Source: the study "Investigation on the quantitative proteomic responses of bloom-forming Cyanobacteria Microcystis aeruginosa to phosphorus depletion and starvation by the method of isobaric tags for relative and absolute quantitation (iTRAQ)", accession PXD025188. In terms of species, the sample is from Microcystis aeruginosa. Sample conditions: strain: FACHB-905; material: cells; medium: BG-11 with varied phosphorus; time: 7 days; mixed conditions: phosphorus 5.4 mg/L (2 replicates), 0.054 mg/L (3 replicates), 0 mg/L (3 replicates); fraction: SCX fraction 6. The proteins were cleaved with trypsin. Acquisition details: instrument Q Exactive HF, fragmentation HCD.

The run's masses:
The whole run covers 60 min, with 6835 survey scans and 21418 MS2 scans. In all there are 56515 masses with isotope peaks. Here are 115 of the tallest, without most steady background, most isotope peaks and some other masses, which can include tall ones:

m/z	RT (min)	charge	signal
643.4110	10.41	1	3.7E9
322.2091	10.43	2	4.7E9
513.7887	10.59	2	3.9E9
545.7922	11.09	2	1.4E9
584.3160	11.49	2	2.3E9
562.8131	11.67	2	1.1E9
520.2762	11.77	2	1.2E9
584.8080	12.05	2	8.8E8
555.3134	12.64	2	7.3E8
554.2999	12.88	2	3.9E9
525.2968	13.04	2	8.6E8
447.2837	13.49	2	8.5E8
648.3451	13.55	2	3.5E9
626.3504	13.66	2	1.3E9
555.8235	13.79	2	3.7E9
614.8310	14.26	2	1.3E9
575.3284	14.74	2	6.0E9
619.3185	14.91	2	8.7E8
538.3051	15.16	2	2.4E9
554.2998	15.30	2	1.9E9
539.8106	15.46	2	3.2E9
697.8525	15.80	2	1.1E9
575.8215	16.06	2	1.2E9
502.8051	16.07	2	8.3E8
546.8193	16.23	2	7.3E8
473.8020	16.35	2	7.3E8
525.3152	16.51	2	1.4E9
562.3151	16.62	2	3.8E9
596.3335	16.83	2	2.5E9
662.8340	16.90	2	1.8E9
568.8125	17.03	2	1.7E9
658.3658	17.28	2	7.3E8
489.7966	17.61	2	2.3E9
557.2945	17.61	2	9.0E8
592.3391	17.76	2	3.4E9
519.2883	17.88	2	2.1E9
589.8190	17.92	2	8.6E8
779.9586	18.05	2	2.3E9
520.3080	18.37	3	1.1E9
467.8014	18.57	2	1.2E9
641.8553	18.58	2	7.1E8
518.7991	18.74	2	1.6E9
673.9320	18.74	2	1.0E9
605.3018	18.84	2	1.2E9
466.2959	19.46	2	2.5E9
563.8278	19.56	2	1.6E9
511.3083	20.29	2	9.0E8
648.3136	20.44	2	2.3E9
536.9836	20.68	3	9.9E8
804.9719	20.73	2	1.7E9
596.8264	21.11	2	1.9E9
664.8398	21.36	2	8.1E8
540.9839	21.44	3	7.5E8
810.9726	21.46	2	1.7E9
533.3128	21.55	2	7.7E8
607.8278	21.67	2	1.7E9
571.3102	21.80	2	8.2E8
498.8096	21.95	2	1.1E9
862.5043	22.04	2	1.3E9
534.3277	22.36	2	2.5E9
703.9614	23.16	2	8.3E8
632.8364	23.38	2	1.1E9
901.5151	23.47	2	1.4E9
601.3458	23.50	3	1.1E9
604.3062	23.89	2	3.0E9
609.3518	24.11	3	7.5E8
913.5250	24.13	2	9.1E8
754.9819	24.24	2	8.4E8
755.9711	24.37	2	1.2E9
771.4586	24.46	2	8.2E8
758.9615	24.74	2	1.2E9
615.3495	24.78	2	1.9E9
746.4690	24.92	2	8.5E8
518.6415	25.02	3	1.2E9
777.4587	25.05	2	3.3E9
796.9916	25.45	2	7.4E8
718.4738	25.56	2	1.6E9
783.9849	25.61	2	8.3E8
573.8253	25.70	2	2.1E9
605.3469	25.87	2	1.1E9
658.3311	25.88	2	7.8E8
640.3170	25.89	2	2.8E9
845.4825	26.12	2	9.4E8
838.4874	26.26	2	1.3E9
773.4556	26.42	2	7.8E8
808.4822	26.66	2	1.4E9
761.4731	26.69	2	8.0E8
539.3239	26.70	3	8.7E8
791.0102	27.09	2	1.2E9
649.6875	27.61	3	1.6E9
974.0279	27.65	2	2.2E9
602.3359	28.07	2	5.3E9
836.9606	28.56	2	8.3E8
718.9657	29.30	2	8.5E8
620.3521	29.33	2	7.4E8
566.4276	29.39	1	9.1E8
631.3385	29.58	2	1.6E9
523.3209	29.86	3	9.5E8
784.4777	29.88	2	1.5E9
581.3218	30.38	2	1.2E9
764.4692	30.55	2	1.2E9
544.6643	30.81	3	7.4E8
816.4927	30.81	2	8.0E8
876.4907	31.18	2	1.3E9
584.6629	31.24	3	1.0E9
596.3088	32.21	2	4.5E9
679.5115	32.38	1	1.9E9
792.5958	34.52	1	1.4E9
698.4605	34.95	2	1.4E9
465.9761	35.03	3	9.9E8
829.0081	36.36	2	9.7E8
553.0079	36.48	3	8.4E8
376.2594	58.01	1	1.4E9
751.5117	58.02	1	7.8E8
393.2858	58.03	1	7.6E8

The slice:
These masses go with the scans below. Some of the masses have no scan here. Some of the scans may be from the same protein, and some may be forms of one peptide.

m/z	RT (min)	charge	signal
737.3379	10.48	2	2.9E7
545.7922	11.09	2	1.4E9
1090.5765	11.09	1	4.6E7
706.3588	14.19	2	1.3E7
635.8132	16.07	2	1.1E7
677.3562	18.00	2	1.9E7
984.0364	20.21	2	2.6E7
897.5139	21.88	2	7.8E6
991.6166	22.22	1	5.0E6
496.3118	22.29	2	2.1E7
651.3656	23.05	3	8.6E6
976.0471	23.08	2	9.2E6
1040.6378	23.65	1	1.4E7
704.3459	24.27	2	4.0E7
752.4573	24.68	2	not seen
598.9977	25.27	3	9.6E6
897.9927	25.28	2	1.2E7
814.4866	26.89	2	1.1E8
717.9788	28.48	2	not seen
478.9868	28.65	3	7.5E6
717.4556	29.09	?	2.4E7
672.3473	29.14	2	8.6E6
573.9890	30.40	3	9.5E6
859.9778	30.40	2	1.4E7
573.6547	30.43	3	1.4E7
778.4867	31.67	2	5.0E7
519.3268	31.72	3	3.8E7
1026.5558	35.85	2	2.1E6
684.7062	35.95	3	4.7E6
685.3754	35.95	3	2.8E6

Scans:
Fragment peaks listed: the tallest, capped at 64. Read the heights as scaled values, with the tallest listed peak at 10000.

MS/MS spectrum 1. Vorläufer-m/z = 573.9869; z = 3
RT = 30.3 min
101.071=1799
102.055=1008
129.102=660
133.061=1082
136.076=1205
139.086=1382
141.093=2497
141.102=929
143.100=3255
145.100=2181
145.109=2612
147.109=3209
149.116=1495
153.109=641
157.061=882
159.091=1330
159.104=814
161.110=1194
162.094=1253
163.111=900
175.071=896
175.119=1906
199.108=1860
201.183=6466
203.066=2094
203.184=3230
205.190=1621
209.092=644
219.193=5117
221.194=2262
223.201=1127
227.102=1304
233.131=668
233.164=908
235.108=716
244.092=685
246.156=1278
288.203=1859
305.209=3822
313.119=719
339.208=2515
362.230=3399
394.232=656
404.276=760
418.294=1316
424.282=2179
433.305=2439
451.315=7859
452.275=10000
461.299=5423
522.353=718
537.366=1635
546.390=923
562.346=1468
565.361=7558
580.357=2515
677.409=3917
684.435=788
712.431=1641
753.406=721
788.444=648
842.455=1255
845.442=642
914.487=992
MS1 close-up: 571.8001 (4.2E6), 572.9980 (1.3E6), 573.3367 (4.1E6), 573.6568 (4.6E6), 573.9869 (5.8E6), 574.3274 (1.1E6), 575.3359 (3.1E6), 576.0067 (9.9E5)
Top hit: (itraq8)-FLFSDQPEK(itraq8) as its M+1 isotope [90%] or (itraq8)-FLFSDQ(deam)PEK(itraq8) [5%]
Protein: CRISPR-associated protein Csc3 (MAE_30700, B0JKV3)
Marked peaks, assuming the first:
y1+	451.315
y2+	580.357
y3+	677.409
y3++	339.208
b1+	452.275
b2+	565.361
b3+	712.431
b5+	914.487
y1-H2O+	433.305
y2-H2O+	562.346
y4-NH3+	788.444
y4-H2O++	394.232
a1+	424.282
a2+	537.366
a3+	684.435
immonium Q	101.071
immonium E	102.055
intact tag	305.209

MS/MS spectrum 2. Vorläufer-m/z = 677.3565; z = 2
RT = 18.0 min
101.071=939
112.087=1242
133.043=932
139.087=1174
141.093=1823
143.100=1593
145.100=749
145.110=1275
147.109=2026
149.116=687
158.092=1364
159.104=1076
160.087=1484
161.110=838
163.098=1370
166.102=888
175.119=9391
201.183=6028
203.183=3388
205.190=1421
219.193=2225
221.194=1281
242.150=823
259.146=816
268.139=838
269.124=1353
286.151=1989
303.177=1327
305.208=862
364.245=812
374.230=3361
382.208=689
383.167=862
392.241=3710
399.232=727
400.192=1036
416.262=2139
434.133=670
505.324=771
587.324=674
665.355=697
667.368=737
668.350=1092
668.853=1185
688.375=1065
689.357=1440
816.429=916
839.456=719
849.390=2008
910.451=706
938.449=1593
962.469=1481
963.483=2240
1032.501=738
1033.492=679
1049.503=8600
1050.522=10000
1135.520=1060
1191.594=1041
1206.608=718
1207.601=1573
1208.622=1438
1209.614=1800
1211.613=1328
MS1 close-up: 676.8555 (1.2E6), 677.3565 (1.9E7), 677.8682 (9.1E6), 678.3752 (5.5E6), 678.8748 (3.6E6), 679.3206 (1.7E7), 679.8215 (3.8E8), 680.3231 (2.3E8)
Top hit: (itraq8)-SLC(cam)SGELQR [99%]
Protein: CRISPR-associated protein Csc3 (MAE_30700, B0JKV3)
Marked peaks:
y1+	175.119
y2+	303.177
y3+	416.262
y6+	689.357
y7+	849.390
y8+	962.469
b1+	392.241
b2+	505.324
b3+	665.355
b6+	938.449
y1-NH3+	158.092
y2-NH3+	286.151
y3-NH3+	399.232
a1+	364.245
prec-H2O++	668.350
prec-NH3++	668.853
internal C(cam)SGE	434.133
immonium Q	101.071
immonium R-NH3	112.087
immonium C(cam)	133.043

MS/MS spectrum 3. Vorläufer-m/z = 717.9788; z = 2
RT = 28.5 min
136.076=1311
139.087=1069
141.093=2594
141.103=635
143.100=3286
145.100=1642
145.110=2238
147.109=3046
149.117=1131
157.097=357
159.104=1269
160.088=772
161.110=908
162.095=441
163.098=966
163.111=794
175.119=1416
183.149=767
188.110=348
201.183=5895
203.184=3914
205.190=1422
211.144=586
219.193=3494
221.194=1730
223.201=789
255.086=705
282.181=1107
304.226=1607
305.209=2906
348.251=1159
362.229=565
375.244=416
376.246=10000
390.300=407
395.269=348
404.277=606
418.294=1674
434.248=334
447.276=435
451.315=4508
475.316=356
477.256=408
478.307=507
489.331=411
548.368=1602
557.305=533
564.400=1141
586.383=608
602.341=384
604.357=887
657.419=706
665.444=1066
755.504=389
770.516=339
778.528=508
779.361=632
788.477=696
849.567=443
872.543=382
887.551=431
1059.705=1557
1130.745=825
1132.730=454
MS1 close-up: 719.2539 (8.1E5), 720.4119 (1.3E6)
Top hit: (itraq8)-APLALTLK(itraq8) [99%]
Protein: Arylsulfatase like (MAE_60180, B0JJY6)
Marked peaks:
y1+	451.315
y2+	564.400
y3+	665.444
y4+	778.528
y5+	849.567
y7+	1059.705
b1+	376.246
b3+	586.383
b4+	657.419
a1+	348.251
internal PLA	282.181
intact tag	305.209

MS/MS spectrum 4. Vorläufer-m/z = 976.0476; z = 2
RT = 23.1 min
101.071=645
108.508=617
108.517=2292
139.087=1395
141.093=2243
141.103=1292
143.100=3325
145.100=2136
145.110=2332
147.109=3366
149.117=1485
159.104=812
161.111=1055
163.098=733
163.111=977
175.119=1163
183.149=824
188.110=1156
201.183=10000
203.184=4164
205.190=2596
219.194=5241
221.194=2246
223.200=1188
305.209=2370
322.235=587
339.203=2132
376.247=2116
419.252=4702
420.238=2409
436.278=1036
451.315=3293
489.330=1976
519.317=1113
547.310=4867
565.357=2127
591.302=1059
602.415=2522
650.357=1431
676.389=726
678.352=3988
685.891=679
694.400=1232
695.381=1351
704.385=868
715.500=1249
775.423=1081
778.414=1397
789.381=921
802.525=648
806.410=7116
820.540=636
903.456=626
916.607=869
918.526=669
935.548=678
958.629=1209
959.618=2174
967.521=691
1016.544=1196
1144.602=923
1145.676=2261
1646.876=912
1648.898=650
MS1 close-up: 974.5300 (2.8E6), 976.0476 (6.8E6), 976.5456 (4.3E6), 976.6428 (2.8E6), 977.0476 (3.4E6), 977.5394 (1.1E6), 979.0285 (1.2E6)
Top hit: (itraq8)-NQMQPIQLENK(itraq8) [99%]
Protein: McyI protein (mcyI, B0JPW3)
Marked peaks:
y1+	451.315
y2+	565.357
y3+	694.400
y5+	935.548
y7+	1145.676
b1+	419.252
b2+	547.310
b3+	678.352
b4+	806.410
b5+	903.456
b6+	1016.544
b7+	1144.602
y3-H2O+	676.389
b4-NH3+	789.381
a2+	519.317
a3+	650.357
a4+	778.414
prec-NH3++	967.521
internal QPI	339.203
immonium Q	101.071
intact tag	305.209

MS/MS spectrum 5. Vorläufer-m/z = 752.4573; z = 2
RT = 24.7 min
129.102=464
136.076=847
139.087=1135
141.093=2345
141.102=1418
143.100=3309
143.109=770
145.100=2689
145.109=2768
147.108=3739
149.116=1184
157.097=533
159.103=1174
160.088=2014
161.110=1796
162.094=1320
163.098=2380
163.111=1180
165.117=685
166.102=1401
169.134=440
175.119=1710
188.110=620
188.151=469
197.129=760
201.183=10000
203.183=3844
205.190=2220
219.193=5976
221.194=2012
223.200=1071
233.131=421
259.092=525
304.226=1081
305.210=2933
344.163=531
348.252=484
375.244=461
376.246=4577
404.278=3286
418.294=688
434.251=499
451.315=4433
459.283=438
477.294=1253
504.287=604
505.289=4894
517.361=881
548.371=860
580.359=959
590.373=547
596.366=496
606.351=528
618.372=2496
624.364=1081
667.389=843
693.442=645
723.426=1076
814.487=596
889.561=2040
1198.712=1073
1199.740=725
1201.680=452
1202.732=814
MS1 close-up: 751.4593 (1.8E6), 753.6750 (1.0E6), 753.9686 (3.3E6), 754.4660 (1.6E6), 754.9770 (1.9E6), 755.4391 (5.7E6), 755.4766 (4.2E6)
Top hit: (itraq8)-ATFVISEK(itraq8) as its M+1 isotope [99%]
Protein: Mrr restriction system protein (mrr, B0JVR1)
Marked peaks:
y1+	451.315
y2+	580.359
y3+	667.389
b1+	376.246
b2+	477.294
b3+	624.364
b4+	723.426
y6-NH3++	505.289
b2-H2O+	459.283
b3-H2O+	606.351
a1+	348.252
a3+	596.366
intact tag	305.210

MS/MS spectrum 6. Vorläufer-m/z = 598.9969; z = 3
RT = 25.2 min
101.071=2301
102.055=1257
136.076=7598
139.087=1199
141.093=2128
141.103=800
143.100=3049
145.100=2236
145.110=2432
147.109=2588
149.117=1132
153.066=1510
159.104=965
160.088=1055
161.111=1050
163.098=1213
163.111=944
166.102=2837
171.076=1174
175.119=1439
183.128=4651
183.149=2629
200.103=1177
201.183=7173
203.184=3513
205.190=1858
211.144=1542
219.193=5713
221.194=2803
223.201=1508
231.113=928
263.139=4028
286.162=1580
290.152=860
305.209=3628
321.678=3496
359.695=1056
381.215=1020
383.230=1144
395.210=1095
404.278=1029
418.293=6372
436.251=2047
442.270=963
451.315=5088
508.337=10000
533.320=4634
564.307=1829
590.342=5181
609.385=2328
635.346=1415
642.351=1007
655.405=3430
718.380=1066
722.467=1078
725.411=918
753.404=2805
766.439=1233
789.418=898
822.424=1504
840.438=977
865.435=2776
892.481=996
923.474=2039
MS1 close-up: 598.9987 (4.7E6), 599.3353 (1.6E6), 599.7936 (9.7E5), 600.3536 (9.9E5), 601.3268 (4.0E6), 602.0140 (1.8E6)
Top hit: (itraq8)-LN(deam)GYSTAQFGK(itraq8) [99%]
Protein: Arylsulfatase like (MAE_60180, B0JJY6)
Marked peaks:
y1+	451.315
y2+	508.337
y3+	655.405
b1+	418.293
b2+	533.320
b3+	590.342
b4+	753.404
b5+	840.438
y4-NH3+	766.439
b5-H2O+	822.424
b6-H2O+	923.474
a4+	725.411
immonium Q	101.071
immonium Y	136.076
intact tag	305.209

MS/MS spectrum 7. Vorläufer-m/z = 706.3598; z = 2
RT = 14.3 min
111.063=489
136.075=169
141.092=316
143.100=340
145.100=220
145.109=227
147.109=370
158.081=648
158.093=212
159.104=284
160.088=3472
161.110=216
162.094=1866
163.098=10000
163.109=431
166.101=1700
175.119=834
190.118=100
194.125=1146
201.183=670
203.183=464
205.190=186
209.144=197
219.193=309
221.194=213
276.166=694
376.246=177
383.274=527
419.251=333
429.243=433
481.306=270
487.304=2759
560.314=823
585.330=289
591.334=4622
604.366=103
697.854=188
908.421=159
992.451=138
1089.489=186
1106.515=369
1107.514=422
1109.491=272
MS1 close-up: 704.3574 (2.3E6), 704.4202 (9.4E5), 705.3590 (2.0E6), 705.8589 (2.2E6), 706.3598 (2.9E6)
Top hit: (itraq8)-NTSEDGLNTR as its M+1 isotope [80%]
Protein: CRISPR-associated protein Csc3 (MAE_30700, B0JKV3), if the peptide is right
Marked peaks:
y1+	175.119
y2+	276.166
y5+	560.314
y9+	992.451
b1+	419.251
b6+	908.421
y1-NH3+	158.093

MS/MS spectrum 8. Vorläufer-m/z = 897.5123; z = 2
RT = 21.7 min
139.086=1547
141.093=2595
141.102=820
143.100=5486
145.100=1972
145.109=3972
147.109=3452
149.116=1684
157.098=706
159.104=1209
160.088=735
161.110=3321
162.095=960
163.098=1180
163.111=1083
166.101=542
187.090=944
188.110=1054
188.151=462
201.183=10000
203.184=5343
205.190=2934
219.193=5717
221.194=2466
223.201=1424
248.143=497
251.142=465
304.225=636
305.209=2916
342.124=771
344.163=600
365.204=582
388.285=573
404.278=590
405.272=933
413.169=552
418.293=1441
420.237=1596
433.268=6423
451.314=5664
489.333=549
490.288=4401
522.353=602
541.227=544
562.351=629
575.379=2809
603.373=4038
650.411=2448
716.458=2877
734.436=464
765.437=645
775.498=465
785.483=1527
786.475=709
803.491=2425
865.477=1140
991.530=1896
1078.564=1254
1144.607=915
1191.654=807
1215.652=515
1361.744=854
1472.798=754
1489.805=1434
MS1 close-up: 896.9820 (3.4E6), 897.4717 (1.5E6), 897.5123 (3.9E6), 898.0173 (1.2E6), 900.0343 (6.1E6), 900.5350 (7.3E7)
Top hit: (itraq8)-QGILSPEDAQK(itraq8) [99%]
Protein: Chromosome partition protein Smc (MAE_33500, B0JM87)
Marked peaks:
y1+	451.314
y3+	650.411
y4+	765.437
y6+	991.530
y7+	1078.564
y8+	1191.654
y10+	1361.744
b1+	433.268
b2+	490.288
b3+	603.373
b4+	716.458
b5+	803.491
b8+	1144.607
b9+	1215.652
y2-NH3+	562.351
b5-H2O+	785.483
b5-NH3+	786.475
a1+	405.272
a3+	575.379
a5+	775.498
intact tag	305.209

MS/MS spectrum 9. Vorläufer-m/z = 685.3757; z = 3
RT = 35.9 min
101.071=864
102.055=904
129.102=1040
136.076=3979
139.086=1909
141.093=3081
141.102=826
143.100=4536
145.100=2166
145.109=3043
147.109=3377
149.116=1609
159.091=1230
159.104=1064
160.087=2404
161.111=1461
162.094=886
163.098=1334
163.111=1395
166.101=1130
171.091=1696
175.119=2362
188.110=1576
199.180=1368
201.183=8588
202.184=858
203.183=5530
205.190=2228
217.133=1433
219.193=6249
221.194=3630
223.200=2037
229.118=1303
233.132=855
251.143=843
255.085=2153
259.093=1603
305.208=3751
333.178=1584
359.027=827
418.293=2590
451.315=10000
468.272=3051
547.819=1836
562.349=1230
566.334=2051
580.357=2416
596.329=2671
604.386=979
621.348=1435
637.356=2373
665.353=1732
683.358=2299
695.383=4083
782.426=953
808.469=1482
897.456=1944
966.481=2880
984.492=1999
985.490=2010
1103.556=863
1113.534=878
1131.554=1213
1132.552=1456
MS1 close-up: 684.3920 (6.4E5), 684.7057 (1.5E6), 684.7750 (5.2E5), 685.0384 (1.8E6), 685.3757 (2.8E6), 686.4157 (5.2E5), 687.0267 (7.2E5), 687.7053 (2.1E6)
Top hit: (itraq8)-YQSVDSFLIDEK(itraq8) as its M+2 isotope [99%]
Protein: CRISPR-associated protein Csc3 (MAE_30700, B0JKV3)
Marked peaks:
y1+	451.315
y2+	580.357
y3+	695.383
y4+	808.469
b1+	468.272
b2+	596.329
b3+	683.358
b4+	782.426
b5+	897.456
b6+	984.492
b7+	1131.554
y2-H2O+	562.349
b3-H2O+	665.353
b6-H2O+	966.481
b7-H2O+	1113.534
a7+	1103.556
immonium Q	101.071
immonium E	102.055
immonium Y	136.076
intact tag	305.208
b6+ iso1	985.490
b7+ iso1	1132.552

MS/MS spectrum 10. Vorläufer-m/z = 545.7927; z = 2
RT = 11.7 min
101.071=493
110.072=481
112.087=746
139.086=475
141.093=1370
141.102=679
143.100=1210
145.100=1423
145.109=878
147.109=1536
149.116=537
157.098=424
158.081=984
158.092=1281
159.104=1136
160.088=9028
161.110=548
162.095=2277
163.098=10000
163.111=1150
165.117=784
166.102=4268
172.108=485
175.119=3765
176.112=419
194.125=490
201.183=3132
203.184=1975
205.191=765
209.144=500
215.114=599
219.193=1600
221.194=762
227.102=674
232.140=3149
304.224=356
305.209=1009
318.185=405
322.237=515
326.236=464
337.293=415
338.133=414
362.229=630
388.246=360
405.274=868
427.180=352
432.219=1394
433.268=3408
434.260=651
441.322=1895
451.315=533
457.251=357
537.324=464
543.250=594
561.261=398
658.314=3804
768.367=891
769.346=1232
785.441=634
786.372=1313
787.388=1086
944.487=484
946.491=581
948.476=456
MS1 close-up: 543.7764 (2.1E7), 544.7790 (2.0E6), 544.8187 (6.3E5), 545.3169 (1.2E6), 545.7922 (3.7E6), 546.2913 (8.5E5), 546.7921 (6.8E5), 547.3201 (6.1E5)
Top hit: (itraq8)-QPEAEGR [98%]
Protein: ATP synthase subunit c (atpE, B0JWU7)
Marked peaks:
y1+	175.119
y2+	232.140
y4+	432.219
y5+	561.261
y6+	658.314
b1+	433.268
y1-NH3+	158.092
y2-NH3+	215.114
y5-H2O+	543.250
a1+	405.274
internal PEAE	427.180
immonium Q	101.071
immonium R-NH3	112.087
intact tag	305.209

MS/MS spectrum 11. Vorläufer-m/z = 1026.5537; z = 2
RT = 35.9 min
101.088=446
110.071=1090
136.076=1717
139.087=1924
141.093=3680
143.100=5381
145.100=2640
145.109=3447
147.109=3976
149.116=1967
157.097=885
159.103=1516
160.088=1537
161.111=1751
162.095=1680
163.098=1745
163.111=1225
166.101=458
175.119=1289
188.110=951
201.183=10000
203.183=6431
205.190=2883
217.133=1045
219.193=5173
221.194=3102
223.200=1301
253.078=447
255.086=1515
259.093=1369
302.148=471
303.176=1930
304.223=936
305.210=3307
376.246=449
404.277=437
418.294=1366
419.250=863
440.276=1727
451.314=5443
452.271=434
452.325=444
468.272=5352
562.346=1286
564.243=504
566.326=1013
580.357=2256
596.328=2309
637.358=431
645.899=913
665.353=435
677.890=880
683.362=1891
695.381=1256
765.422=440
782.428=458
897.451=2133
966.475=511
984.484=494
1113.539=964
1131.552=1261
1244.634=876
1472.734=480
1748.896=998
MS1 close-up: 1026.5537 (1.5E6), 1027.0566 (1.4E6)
Top hit: (itraq8)-YQSVDSFLIDEK(itraq8) [99%]
Protein: CRISPR-associated protein Csc3 (MAE_30700, B0JKV3)
Marked peaks:
y1+	451.314
y2+	580.357
y3+	695.381
b1+	468.272
b2+	596.328
b3+	683.362
b4+	782.428
b5+	897.451
b6+	984.484
b7+	1131.552
b8+	1244.634
b10+	1472.734
y2-H2O+	562.346
b3-H2O+	665.353
b6-H2O+	966.475
b7-H2O+	1113.539
a1+	440.276
immonium Y	136.076
intact tag	305.210

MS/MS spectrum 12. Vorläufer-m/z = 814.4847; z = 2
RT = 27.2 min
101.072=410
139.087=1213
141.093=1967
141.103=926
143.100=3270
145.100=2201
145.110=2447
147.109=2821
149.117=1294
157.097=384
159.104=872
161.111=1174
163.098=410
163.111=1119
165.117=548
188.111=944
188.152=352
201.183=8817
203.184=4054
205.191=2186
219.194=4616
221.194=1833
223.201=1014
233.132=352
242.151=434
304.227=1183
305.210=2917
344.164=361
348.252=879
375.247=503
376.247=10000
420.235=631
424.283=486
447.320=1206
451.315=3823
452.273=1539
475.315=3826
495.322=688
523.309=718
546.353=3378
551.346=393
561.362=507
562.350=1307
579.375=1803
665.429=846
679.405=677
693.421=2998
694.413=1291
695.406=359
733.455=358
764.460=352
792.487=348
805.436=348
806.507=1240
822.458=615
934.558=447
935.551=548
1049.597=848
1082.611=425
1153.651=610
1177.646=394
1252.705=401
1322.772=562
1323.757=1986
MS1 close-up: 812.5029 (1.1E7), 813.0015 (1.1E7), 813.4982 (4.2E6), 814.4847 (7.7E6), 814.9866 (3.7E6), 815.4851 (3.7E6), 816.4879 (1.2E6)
Top hit: (itraq8)-FVGALAGQ(deam)GAK(itraq8) [70%]
Protein: Mrr restriction system protein (mrr, B0JVR1), if the peptide is right
Marked peaks:
y1+	451.315
y3+	579.375
b2+	551.346
b4+	679.405
b5+	792.487
b10+	1177.646
y3-H2O+	561.362
y3-NH3+	562.350
a1+	424.283
intact tag	305.210

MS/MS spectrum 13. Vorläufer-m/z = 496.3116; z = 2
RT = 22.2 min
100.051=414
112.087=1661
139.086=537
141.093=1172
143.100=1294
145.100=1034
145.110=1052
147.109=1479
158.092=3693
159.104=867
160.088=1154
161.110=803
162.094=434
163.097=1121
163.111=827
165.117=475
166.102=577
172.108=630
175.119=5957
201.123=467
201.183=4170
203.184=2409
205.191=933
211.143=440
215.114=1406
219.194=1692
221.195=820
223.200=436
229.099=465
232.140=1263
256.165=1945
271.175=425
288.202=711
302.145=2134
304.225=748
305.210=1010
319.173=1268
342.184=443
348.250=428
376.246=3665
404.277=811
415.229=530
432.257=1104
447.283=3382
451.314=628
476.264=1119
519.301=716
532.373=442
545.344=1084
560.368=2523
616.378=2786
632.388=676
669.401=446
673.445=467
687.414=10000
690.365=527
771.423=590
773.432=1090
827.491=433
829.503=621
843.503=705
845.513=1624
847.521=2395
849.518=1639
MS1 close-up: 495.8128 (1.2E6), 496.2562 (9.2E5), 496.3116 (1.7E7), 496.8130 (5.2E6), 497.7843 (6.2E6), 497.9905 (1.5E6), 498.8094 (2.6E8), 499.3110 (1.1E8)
Top hit: (itraq8)-AALLSGR [99%]
Protein: Arylsulfatase like (MAE_60180, B0JJY6)
Marked peaks:
y1+	175.119
y2+	232.140
y3+	319.173
y4+	432.257
y5+	545.344
y6+	616.378
b1+	376.246
b2+	447.283
b3+	560.368
b4+	673.445
y1-NH3+	158.092
y2-NH3+	215.114
y3-NH3+	302.145
y4-NH3+	415.229
a1+	348.250
a3+	532.373
immonium R-NH3	112.087

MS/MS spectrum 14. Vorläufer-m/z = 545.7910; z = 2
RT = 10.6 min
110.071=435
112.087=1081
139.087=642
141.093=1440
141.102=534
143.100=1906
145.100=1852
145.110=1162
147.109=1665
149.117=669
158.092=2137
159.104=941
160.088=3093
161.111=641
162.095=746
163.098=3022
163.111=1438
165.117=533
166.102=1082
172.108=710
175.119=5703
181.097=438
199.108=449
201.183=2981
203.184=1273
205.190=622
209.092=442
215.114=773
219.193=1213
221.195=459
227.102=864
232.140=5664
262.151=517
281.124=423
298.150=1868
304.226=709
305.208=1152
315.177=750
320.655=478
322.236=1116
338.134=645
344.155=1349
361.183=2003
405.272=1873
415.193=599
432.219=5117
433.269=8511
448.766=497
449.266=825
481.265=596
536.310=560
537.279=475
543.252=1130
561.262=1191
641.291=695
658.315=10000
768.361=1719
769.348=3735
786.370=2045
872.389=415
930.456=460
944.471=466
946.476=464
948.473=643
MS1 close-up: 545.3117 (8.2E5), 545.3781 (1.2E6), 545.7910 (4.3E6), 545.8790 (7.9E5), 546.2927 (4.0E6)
Same precursor as scan 10. Recurring here: scan 10's b1+, y1+, y2+, y4+, y5+ and y6+.
Top hit: (itraq8)-QPEAEGR [99%]
Protein: ATP synthase subunit c (atpE, B0JWU7)
Marked peaks:
y1+	175.119
y2+	232.140
y3+	361.183
y4+	432.219
y5+	561.262
y6+	658.315
b1+	433.269
y1-NH3+	158.092
y2-NH3+	215.114
y3-NH3+	344.155
y4-NH3+	415.193
y5-H2O+	543.252
y6-NH3+	641.291
y6-H2O++	320.655
a1+	405.272
prec-NH3++	537.279
internal PE-CO	199.108
internal PE-H2O	209.092
internal PE	227.102
immonium R-NH3	112.087

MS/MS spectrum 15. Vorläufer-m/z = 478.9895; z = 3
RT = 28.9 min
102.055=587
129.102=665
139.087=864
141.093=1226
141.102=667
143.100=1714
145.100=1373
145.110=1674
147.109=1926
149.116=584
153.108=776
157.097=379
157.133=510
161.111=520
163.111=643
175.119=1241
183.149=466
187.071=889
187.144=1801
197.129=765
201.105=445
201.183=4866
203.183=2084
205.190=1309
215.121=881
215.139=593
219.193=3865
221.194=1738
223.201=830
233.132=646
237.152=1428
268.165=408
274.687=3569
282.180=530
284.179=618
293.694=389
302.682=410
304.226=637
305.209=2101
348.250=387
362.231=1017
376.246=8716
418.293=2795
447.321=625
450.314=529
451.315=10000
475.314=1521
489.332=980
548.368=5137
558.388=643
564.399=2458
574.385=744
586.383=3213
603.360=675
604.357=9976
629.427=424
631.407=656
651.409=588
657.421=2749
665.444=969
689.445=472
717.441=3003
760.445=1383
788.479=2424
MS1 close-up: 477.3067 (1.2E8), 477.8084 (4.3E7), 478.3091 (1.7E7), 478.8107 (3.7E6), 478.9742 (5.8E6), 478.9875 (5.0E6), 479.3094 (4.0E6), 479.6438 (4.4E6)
Same neutral mass as scan 3, at another charge and at about the same time. The peaks in common include scan 3's b1+, b3+, b4+, y1+, y2+ and y3+.
Top hit: (itraq8)-APLALTLK(itraq8) [90%]
Protein: Arylsulfatase like (MAE_60180, B0JJY6)
Marked peaks:
y1+	451.315
y2+	564.399
y3+	665.444
b1+	376.246
b3+	586.383
b4+	657.421
a1+	348.250
a3+	558.388
a4+	629.427
internal PLA	282.180
intact tag	305.209

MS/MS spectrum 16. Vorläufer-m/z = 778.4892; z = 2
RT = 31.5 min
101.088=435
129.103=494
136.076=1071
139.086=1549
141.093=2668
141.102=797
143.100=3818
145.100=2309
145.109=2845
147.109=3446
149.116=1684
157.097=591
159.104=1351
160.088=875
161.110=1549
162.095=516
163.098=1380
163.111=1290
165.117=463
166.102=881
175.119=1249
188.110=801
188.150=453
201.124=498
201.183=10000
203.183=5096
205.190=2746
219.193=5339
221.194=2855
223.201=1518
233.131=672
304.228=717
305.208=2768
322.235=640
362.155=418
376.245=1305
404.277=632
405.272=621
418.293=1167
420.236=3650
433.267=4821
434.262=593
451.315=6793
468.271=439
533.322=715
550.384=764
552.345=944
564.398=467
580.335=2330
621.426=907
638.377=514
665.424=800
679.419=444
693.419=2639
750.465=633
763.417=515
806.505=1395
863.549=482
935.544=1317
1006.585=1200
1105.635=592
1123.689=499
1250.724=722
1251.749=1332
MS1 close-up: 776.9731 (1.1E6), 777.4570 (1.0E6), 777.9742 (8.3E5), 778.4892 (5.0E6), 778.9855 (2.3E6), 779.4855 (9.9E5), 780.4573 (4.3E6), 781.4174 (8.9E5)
Top hit: (itraq8)-QFLIEAVK(itraq8) [90%]
Protein: Arylsulfatase like (MAE_60180, B0JJY6)
Marked peaks:
y1+	451.315
y2+	550.384
y3+	621.426
y4+	750.465
y5+	863.549
y7+	1123.689
b1+	433.267
b2+	580.335
b3+	693.419
b4+	806.505
b5+	935.544
b6+	1006.585
b7+	1105.635
a1+	405.272
a2+	552.345
a3+	665.424
intact tag	305.208

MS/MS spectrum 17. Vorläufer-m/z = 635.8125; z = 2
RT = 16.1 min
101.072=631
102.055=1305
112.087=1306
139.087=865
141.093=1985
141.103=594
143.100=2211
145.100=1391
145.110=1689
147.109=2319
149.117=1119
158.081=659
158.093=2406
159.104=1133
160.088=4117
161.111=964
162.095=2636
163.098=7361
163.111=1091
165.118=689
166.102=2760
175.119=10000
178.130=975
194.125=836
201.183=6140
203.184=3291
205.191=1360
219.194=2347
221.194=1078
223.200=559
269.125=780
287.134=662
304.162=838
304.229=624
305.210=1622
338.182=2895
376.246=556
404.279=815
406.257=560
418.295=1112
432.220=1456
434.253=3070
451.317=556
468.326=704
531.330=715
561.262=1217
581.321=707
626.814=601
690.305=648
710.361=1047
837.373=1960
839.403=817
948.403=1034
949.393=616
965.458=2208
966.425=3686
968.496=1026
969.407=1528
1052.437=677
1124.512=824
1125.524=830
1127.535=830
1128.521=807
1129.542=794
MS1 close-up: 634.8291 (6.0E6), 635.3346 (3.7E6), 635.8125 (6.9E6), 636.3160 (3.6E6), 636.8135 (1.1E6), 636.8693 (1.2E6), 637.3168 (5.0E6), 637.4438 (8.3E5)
Top hit: (itraq8)-EFEEQER [99%]
Protein: Chromosome partition protein Smc (MAE_33500, B0JM87)
Marked peaks:
y1+	175.119
y2+	304.162
y3+	432.220
y4+	561.262
y5+	690.305
y6+	837.373
b1+	434.253
b2+	581.321
b3+	710.361
b4+	839.403
y1-NH3+	158.093
y2-NH3+	287.134
a1+	406.257
prec-H2O++	626.814
immonium Q	101.072
immonium E	102.055
immonium R-NH3	112.087
intact tag	305.210

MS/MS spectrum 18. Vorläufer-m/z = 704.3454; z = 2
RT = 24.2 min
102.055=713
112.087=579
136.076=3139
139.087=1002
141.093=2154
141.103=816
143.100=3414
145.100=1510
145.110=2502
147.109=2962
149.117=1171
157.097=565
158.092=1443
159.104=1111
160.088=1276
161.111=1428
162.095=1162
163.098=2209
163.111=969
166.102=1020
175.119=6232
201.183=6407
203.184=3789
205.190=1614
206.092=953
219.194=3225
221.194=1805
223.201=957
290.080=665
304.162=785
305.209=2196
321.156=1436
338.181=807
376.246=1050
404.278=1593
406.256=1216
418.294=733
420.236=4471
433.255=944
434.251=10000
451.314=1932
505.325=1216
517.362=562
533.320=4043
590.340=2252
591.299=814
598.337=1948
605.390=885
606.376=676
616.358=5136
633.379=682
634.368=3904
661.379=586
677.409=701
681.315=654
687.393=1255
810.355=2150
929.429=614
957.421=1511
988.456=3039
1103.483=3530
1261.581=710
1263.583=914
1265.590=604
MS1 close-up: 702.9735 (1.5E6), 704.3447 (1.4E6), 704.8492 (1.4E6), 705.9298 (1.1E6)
Top hit: (itraq8)-DTC(cam)EFLYR [99%]
Protein: CRISPR-associated protein Csc3 (MAE_30700, B0JKV3)
Marked peaks:
y1+	175.119
y2+	338.181
y4+	598.337
y7+	988.456
b1+	420.236
b3+	681.315
b4+	810.355
b5+	957.421
y1-NH3+	158.092
y2-NH3+	321.156
y3-H2O+	433.255
a5+	929.429
immonium E	102.055
immonium R-NH3	112.087
immonium Y	136.076
intact tag	305.209

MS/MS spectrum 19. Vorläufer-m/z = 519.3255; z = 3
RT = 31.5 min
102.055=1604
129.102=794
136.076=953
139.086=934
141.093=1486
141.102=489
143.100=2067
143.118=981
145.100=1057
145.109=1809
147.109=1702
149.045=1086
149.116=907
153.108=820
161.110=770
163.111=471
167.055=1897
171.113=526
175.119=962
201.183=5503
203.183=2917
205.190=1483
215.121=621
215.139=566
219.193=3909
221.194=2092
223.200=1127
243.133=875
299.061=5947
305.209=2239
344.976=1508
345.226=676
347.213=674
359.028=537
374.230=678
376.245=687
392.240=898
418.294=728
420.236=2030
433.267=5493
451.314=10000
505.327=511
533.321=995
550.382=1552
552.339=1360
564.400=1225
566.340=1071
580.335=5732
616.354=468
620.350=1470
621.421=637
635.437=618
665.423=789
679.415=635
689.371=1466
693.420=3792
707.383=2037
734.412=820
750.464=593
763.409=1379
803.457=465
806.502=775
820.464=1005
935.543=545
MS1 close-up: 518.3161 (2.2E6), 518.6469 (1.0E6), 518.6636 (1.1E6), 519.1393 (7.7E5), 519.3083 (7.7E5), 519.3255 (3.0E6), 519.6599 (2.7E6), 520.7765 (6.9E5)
Same neutral mass as scan 16, at another charge and at about the same time. Shared peaks include that scan's b2+, b3+, b4+, b5+, y1+, y2+, y3+ and y4+.
Top hit: (itraq8)-QFLIEAVK(itraq8) [99%]
Protein: Arylsulfatase like (MAE_60180, B0JJY6)
Marked peaks:
y1+	451.314
y2+	550.382
y3+	621.421
y4+	750.464
b1+	433.267
b2+	580.335
b3+	693.420
b4+	806.502
b5+	935.543
a2+	552.339
a3+	665.423
immonium E	102.055
intact tag	305.209

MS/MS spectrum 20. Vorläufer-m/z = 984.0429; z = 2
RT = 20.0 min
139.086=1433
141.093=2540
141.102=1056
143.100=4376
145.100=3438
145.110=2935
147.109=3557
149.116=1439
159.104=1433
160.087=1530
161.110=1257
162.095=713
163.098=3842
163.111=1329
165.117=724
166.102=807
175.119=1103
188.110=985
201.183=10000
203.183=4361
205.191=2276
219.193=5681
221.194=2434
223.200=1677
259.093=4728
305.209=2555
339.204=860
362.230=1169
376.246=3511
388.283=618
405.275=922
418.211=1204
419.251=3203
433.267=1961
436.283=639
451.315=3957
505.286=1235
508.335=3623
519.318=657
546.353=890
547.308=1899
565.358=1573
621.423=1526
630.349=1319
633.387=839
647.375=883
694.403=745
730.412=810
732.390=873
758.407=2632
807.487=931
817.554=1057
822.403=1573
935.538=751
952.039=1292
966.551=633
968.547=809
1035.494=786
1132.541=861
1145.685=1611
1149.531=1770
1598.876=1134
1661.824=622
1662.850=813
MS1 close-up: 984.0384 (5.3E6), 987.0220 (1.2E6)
Compared with scan 4, this peptide measures about 15.99 Da heavier. Shared peaks include that scan's b1+, b2+, y1+, y2+, y3+, y5+ and y7+. Shifted by that mass: scan 4's b4+ to 822.403.
Top hit: (itraq8)-NQM(ox)QPIQLENK(itraq8) [90%]
Protein: McyI protein (mcyI, B0JPW3)
Marked peaks:
y1+	451.315
y2+	565.358
y3+	694.403
y4+	807.487
y5+	935.538
y7+	1145.685
b1+	419.251
b2+	547.308
b4+	822.403
b3-CH4SO+	630.349
b4-CH4SO+	758.407
b6-CH4SO+	968.547
a2+	519.318
prec-CH4SO++	952.039
intact tag	305.209

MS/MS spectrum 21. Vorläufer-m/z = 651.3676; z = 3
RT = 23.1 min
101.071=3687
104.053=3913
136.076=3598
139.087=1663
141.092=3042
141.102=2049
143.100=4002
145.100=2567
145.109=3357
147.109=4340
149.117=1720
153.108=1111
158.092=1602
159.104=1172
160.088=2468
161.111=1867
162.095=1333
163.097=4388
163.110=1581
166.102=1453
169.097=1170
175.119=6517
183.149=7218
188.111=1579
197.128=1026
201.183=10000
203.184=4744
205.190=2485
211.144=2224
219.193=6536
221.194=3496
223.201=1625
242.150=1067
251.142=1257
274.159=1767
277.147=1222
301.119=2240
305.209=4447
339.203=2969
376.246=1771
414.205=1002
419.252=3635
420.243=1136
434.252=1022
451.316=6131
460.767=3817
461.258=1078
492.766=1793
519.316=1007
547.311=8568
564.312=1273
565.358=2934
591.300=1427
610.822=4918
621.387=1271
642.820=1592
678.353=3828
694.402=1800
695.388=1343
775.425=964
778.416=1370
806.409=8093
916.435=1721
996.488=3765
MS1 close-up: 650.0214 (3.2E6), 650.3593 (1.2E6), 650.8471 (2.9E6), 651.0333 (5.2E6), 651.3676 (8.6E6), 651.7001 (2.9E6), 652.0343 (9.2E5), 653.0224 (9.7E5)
Top hit: (itraq8)-NQMQPIQLENK(itraq8) as its M+1 isotope [98%]
Protein: McyI protein (mcyI, B0JPW3)
Marked peaks:
y1+	451.316
y2+	565.358
y3+	694.402
b1+	419.252
b2+	547.311
b3+	678.353
b4+	806.409
a2+	519.316
a4+	778.416
internal QPI	339.203
immonium Q	101.071
immonium M	104.053
intact tag	305.209

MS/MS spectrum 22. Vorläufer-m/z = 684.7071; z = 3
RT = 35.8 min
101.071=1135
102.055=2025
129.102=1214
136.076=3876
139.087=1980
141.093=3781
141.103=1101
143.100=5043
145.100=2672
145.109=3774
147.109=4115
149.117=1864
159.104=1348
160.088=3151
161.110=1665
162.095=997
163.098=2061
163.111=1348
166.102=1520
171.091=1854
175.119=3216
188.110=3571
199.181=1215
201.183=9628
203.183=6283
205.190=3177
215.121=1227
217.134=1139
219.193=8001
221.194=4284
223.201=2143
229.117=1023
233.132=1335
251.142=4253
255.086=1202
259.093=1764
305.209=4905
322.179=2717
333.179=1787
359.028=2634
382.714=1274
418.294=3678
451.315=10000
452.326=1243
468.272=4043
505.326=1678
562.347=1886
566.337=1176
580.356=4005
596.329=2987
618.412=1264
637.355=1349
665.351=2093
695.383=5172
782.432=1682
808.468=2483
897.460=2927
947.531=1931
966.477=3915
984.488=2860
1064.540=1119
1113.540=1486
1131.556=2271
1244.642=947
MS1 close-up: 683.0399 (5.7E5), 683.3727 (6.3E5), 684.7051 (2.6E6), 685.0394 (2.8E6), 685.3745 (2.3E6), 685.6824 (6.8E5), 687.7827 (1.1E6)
Same neutral mass as scan 11, in a different charge state and at about the same time. Shared peaks include that scan's b4+, b5+, b6+, b7+, b8+, y1+, y2+ and y3+.
Top hit: (itraq8)-YQSVDSFLIDEK(itraq8) [99%]
Protein: CRISPR-associated protein Csc3 (MAE_30700, B0JKV3)
Marked peaks:
y1+	451.315
y2+	580.356
y3+	695.383
y4+	808.468
b1+	468.272
b2+	596.329
b4+	782.432
b5+	897.460
b6+	984.488
b7+	1131.556
b8+	1244.642
y2-H2O+	562.347
b3-H2O+	665.351
b6-H2O+	966.477
b7-H2O+	1113.540
immonium Q	101.071
immonium E	102.055
immonium Y	136.076
intact tag	305.209

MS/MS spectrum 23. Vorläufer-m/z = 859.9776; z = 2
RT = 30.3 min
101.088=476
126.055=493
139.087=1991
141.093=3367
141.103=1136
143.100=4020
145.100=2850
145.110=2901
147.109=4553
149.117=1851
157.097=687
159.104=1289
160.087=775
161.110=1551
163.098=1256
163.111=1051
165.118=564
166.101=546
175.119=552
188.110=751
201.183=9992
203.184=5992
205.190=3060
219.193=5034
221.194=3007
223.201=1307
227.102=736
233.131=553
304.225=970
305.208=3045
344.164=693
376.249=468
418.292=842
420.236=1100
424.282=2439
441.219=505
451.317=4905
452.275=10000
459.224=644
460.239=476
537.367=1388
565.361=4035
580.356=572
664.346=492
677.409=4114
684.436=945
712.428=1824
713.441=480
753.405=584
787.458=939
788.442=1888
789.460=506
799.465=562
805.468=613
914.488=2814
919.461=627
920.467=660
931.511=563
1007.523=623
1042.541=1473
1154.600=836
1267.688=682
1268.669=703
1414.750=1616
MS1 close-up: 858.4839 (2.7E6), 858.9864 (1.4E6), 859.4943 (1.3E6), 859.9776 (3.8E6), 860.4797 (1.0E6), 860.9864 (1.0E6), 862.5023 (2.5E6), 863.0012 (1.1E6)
Top hit: (itraq8)-FLFSDQPEK(itraq8) [99%]
Protein: CRISPR-associated protein Csc3 (MAE_30700, B0JKV3)
Marked peaks:
y1+	451.317
y2+	580.356
y3+	677.409
y4+	805.468
y6+	1007.523
y7+	1154.600
y8+	1267.688
b1+	452.275
b2+	565.361
b3+	712.428
b4+	799.465
b5+	914.488
b6+	1042.541
y4-H2O+	787.458
y4-NH3+	788.442
a1+	424.282
a2+	537.367
a3+	684.436
intact tag	305.208

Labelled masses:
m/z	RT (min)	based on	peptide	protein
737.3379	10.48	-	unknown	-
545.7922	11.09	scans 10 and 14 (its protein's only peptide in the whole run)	(itraq8)-QPEAEGR	atpE (rests on one peptide)
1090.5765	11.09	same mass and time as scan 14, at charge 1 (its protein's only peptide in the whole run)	(itraq8)-QPEAEGR	atpE (rests on one peptide)
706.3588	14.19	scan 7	(itraq8)-NTSEDGLNTR as its M+1 isotope (uncertain)	CRISPR-associated protein Csc3 (B0JKV3), if the peptide is right
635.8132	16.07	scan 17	(itraq8)-EFEEQER	Chromosome partition protein Smc (B0JM87)
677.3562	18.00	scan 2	(itraq8)-SLC(cam)SGELQR	CRISPR-associated protein Csc3 (B0JKV3)
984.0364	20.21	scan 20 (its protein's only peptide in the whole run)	(itraq8)-NQM(ox)QPIQLENK(itraq8)	mcyI (rests on one peptide)
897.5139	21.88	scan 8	(itraq8)-QGILSPEDAQK(itraq8)	Chromosome partition protein Smc (B0JM87)
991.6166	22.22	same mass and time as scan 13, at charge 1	(itraq8)-AALLSGR	Arylsulfatase like (B0JJY6)
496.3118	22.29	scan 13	(itraq8)-AALLSGR	Arylsulfatase like (B0JJY6)
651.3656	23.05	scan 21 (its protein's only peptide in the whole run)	(itraq8)-NQMQPIQLENK(itraq8) as its M+1 isotope	mcyI (rests on one peptide)
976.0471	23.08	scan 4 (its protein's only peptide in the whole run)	(itraq8)-NQMQPIQLENK(itraq8)	mcyI (rests on one peptide)
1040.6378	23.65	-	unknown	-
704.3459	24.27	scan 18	(itraq8)-DTC(cam)EFLYR	CRISPR-associated protein Csc3 (B0JKV3)
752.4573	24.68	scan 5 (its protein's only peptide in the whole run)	(itraq8)-ATFVISEK(itraq8) as its M+1 isotope	mrr (rests on one peptide)
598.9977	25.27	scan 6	(itraq8)-LN(deam)GYSTAQFGK(itraq8)	Arylsulfatase like (B0JJY6)
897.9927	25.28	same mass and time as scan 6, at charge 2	(itraq8)-LN(deam)GYSTAQFGK(itraq8)	Arylsulfatase like (B0JJY6)
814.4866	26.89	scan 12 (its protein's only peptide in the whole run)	(itraq8)-FVGALAGQ(deam)GAK(itraq8) (uncertain)	mrr, if the peptide is right (rests on one peptide)
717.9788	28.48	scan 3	(itraq8)-APLALTLK(itraq8)	Arylsulfatase like (B0JJY6)
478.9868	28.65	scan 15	(itraq8)-APLALTLK(itraq8)	Arylsulfatase like (B0JJY6)
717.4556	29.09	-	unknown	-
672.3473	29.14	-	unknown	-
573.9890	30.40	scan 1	(itraq8)-FLFSDQPEK(itraq8) as its M+1 isotope	CRISPR-associated protein Csc3 (B0JKV3)
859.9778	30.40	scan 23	(itraq8)-FLFSDQPEK(itraq8)	CRISPR-associated protein Csc3 (B0JKV3)
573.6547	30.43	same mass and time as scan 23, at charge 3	(itraq8)-FLFSDQPEK(itraq8)	CRISPR-associated protein Csc3 (B0JKV3)
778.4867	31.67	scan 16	(itraq8)-QFLIEAVK(itraq8)	Arylsulfatase like (B0JJY6)
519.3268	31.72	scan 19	(itraq8)-QFLIEAVK(itraq8)	Arylsulfatase like (B0JJY6)
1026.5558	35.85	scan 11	(itraq8)-YQSVDSFLIDEK(itraq8)	CRISPR-associated protein Csc3 (B0JKV3)
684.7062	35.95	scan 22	(itraq8)-YQSVDSFLIDEK(itraq8)	CRISPR-associated protein Csc3 (B0JKV3)
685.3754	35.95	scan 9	(itraq8)-YQSVDSFLIDEK(itraq8) as its M+2 isotope	CRISPR-associated protein Csc3 (B0JKV3)

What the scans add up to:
- Scans 1, 2, 9, 11, 18, 22 and 23: 4 peptides of CRISPR-associated protein Csc3 (MAE_30700, B0JKV3). These scans cover residues 40-48, 194-202, 575-586 and 926-933 of its 958 residues. Scan 7 may belong here too.
- Scans 3, 6, 13, 15, 16 and 19: 4 peptides of Arylsulfatase like (MAE_60180, B0JJY6). These scans cover residues 98-104, 133-151 and 568-575 of its 789 residues.
- Scans 8 and 17: 2 peptides of Chromosome partition protein Smc (MAE_33500, B0JM87). These scans cover residues 338-348 and 403-409 of its 469 residues.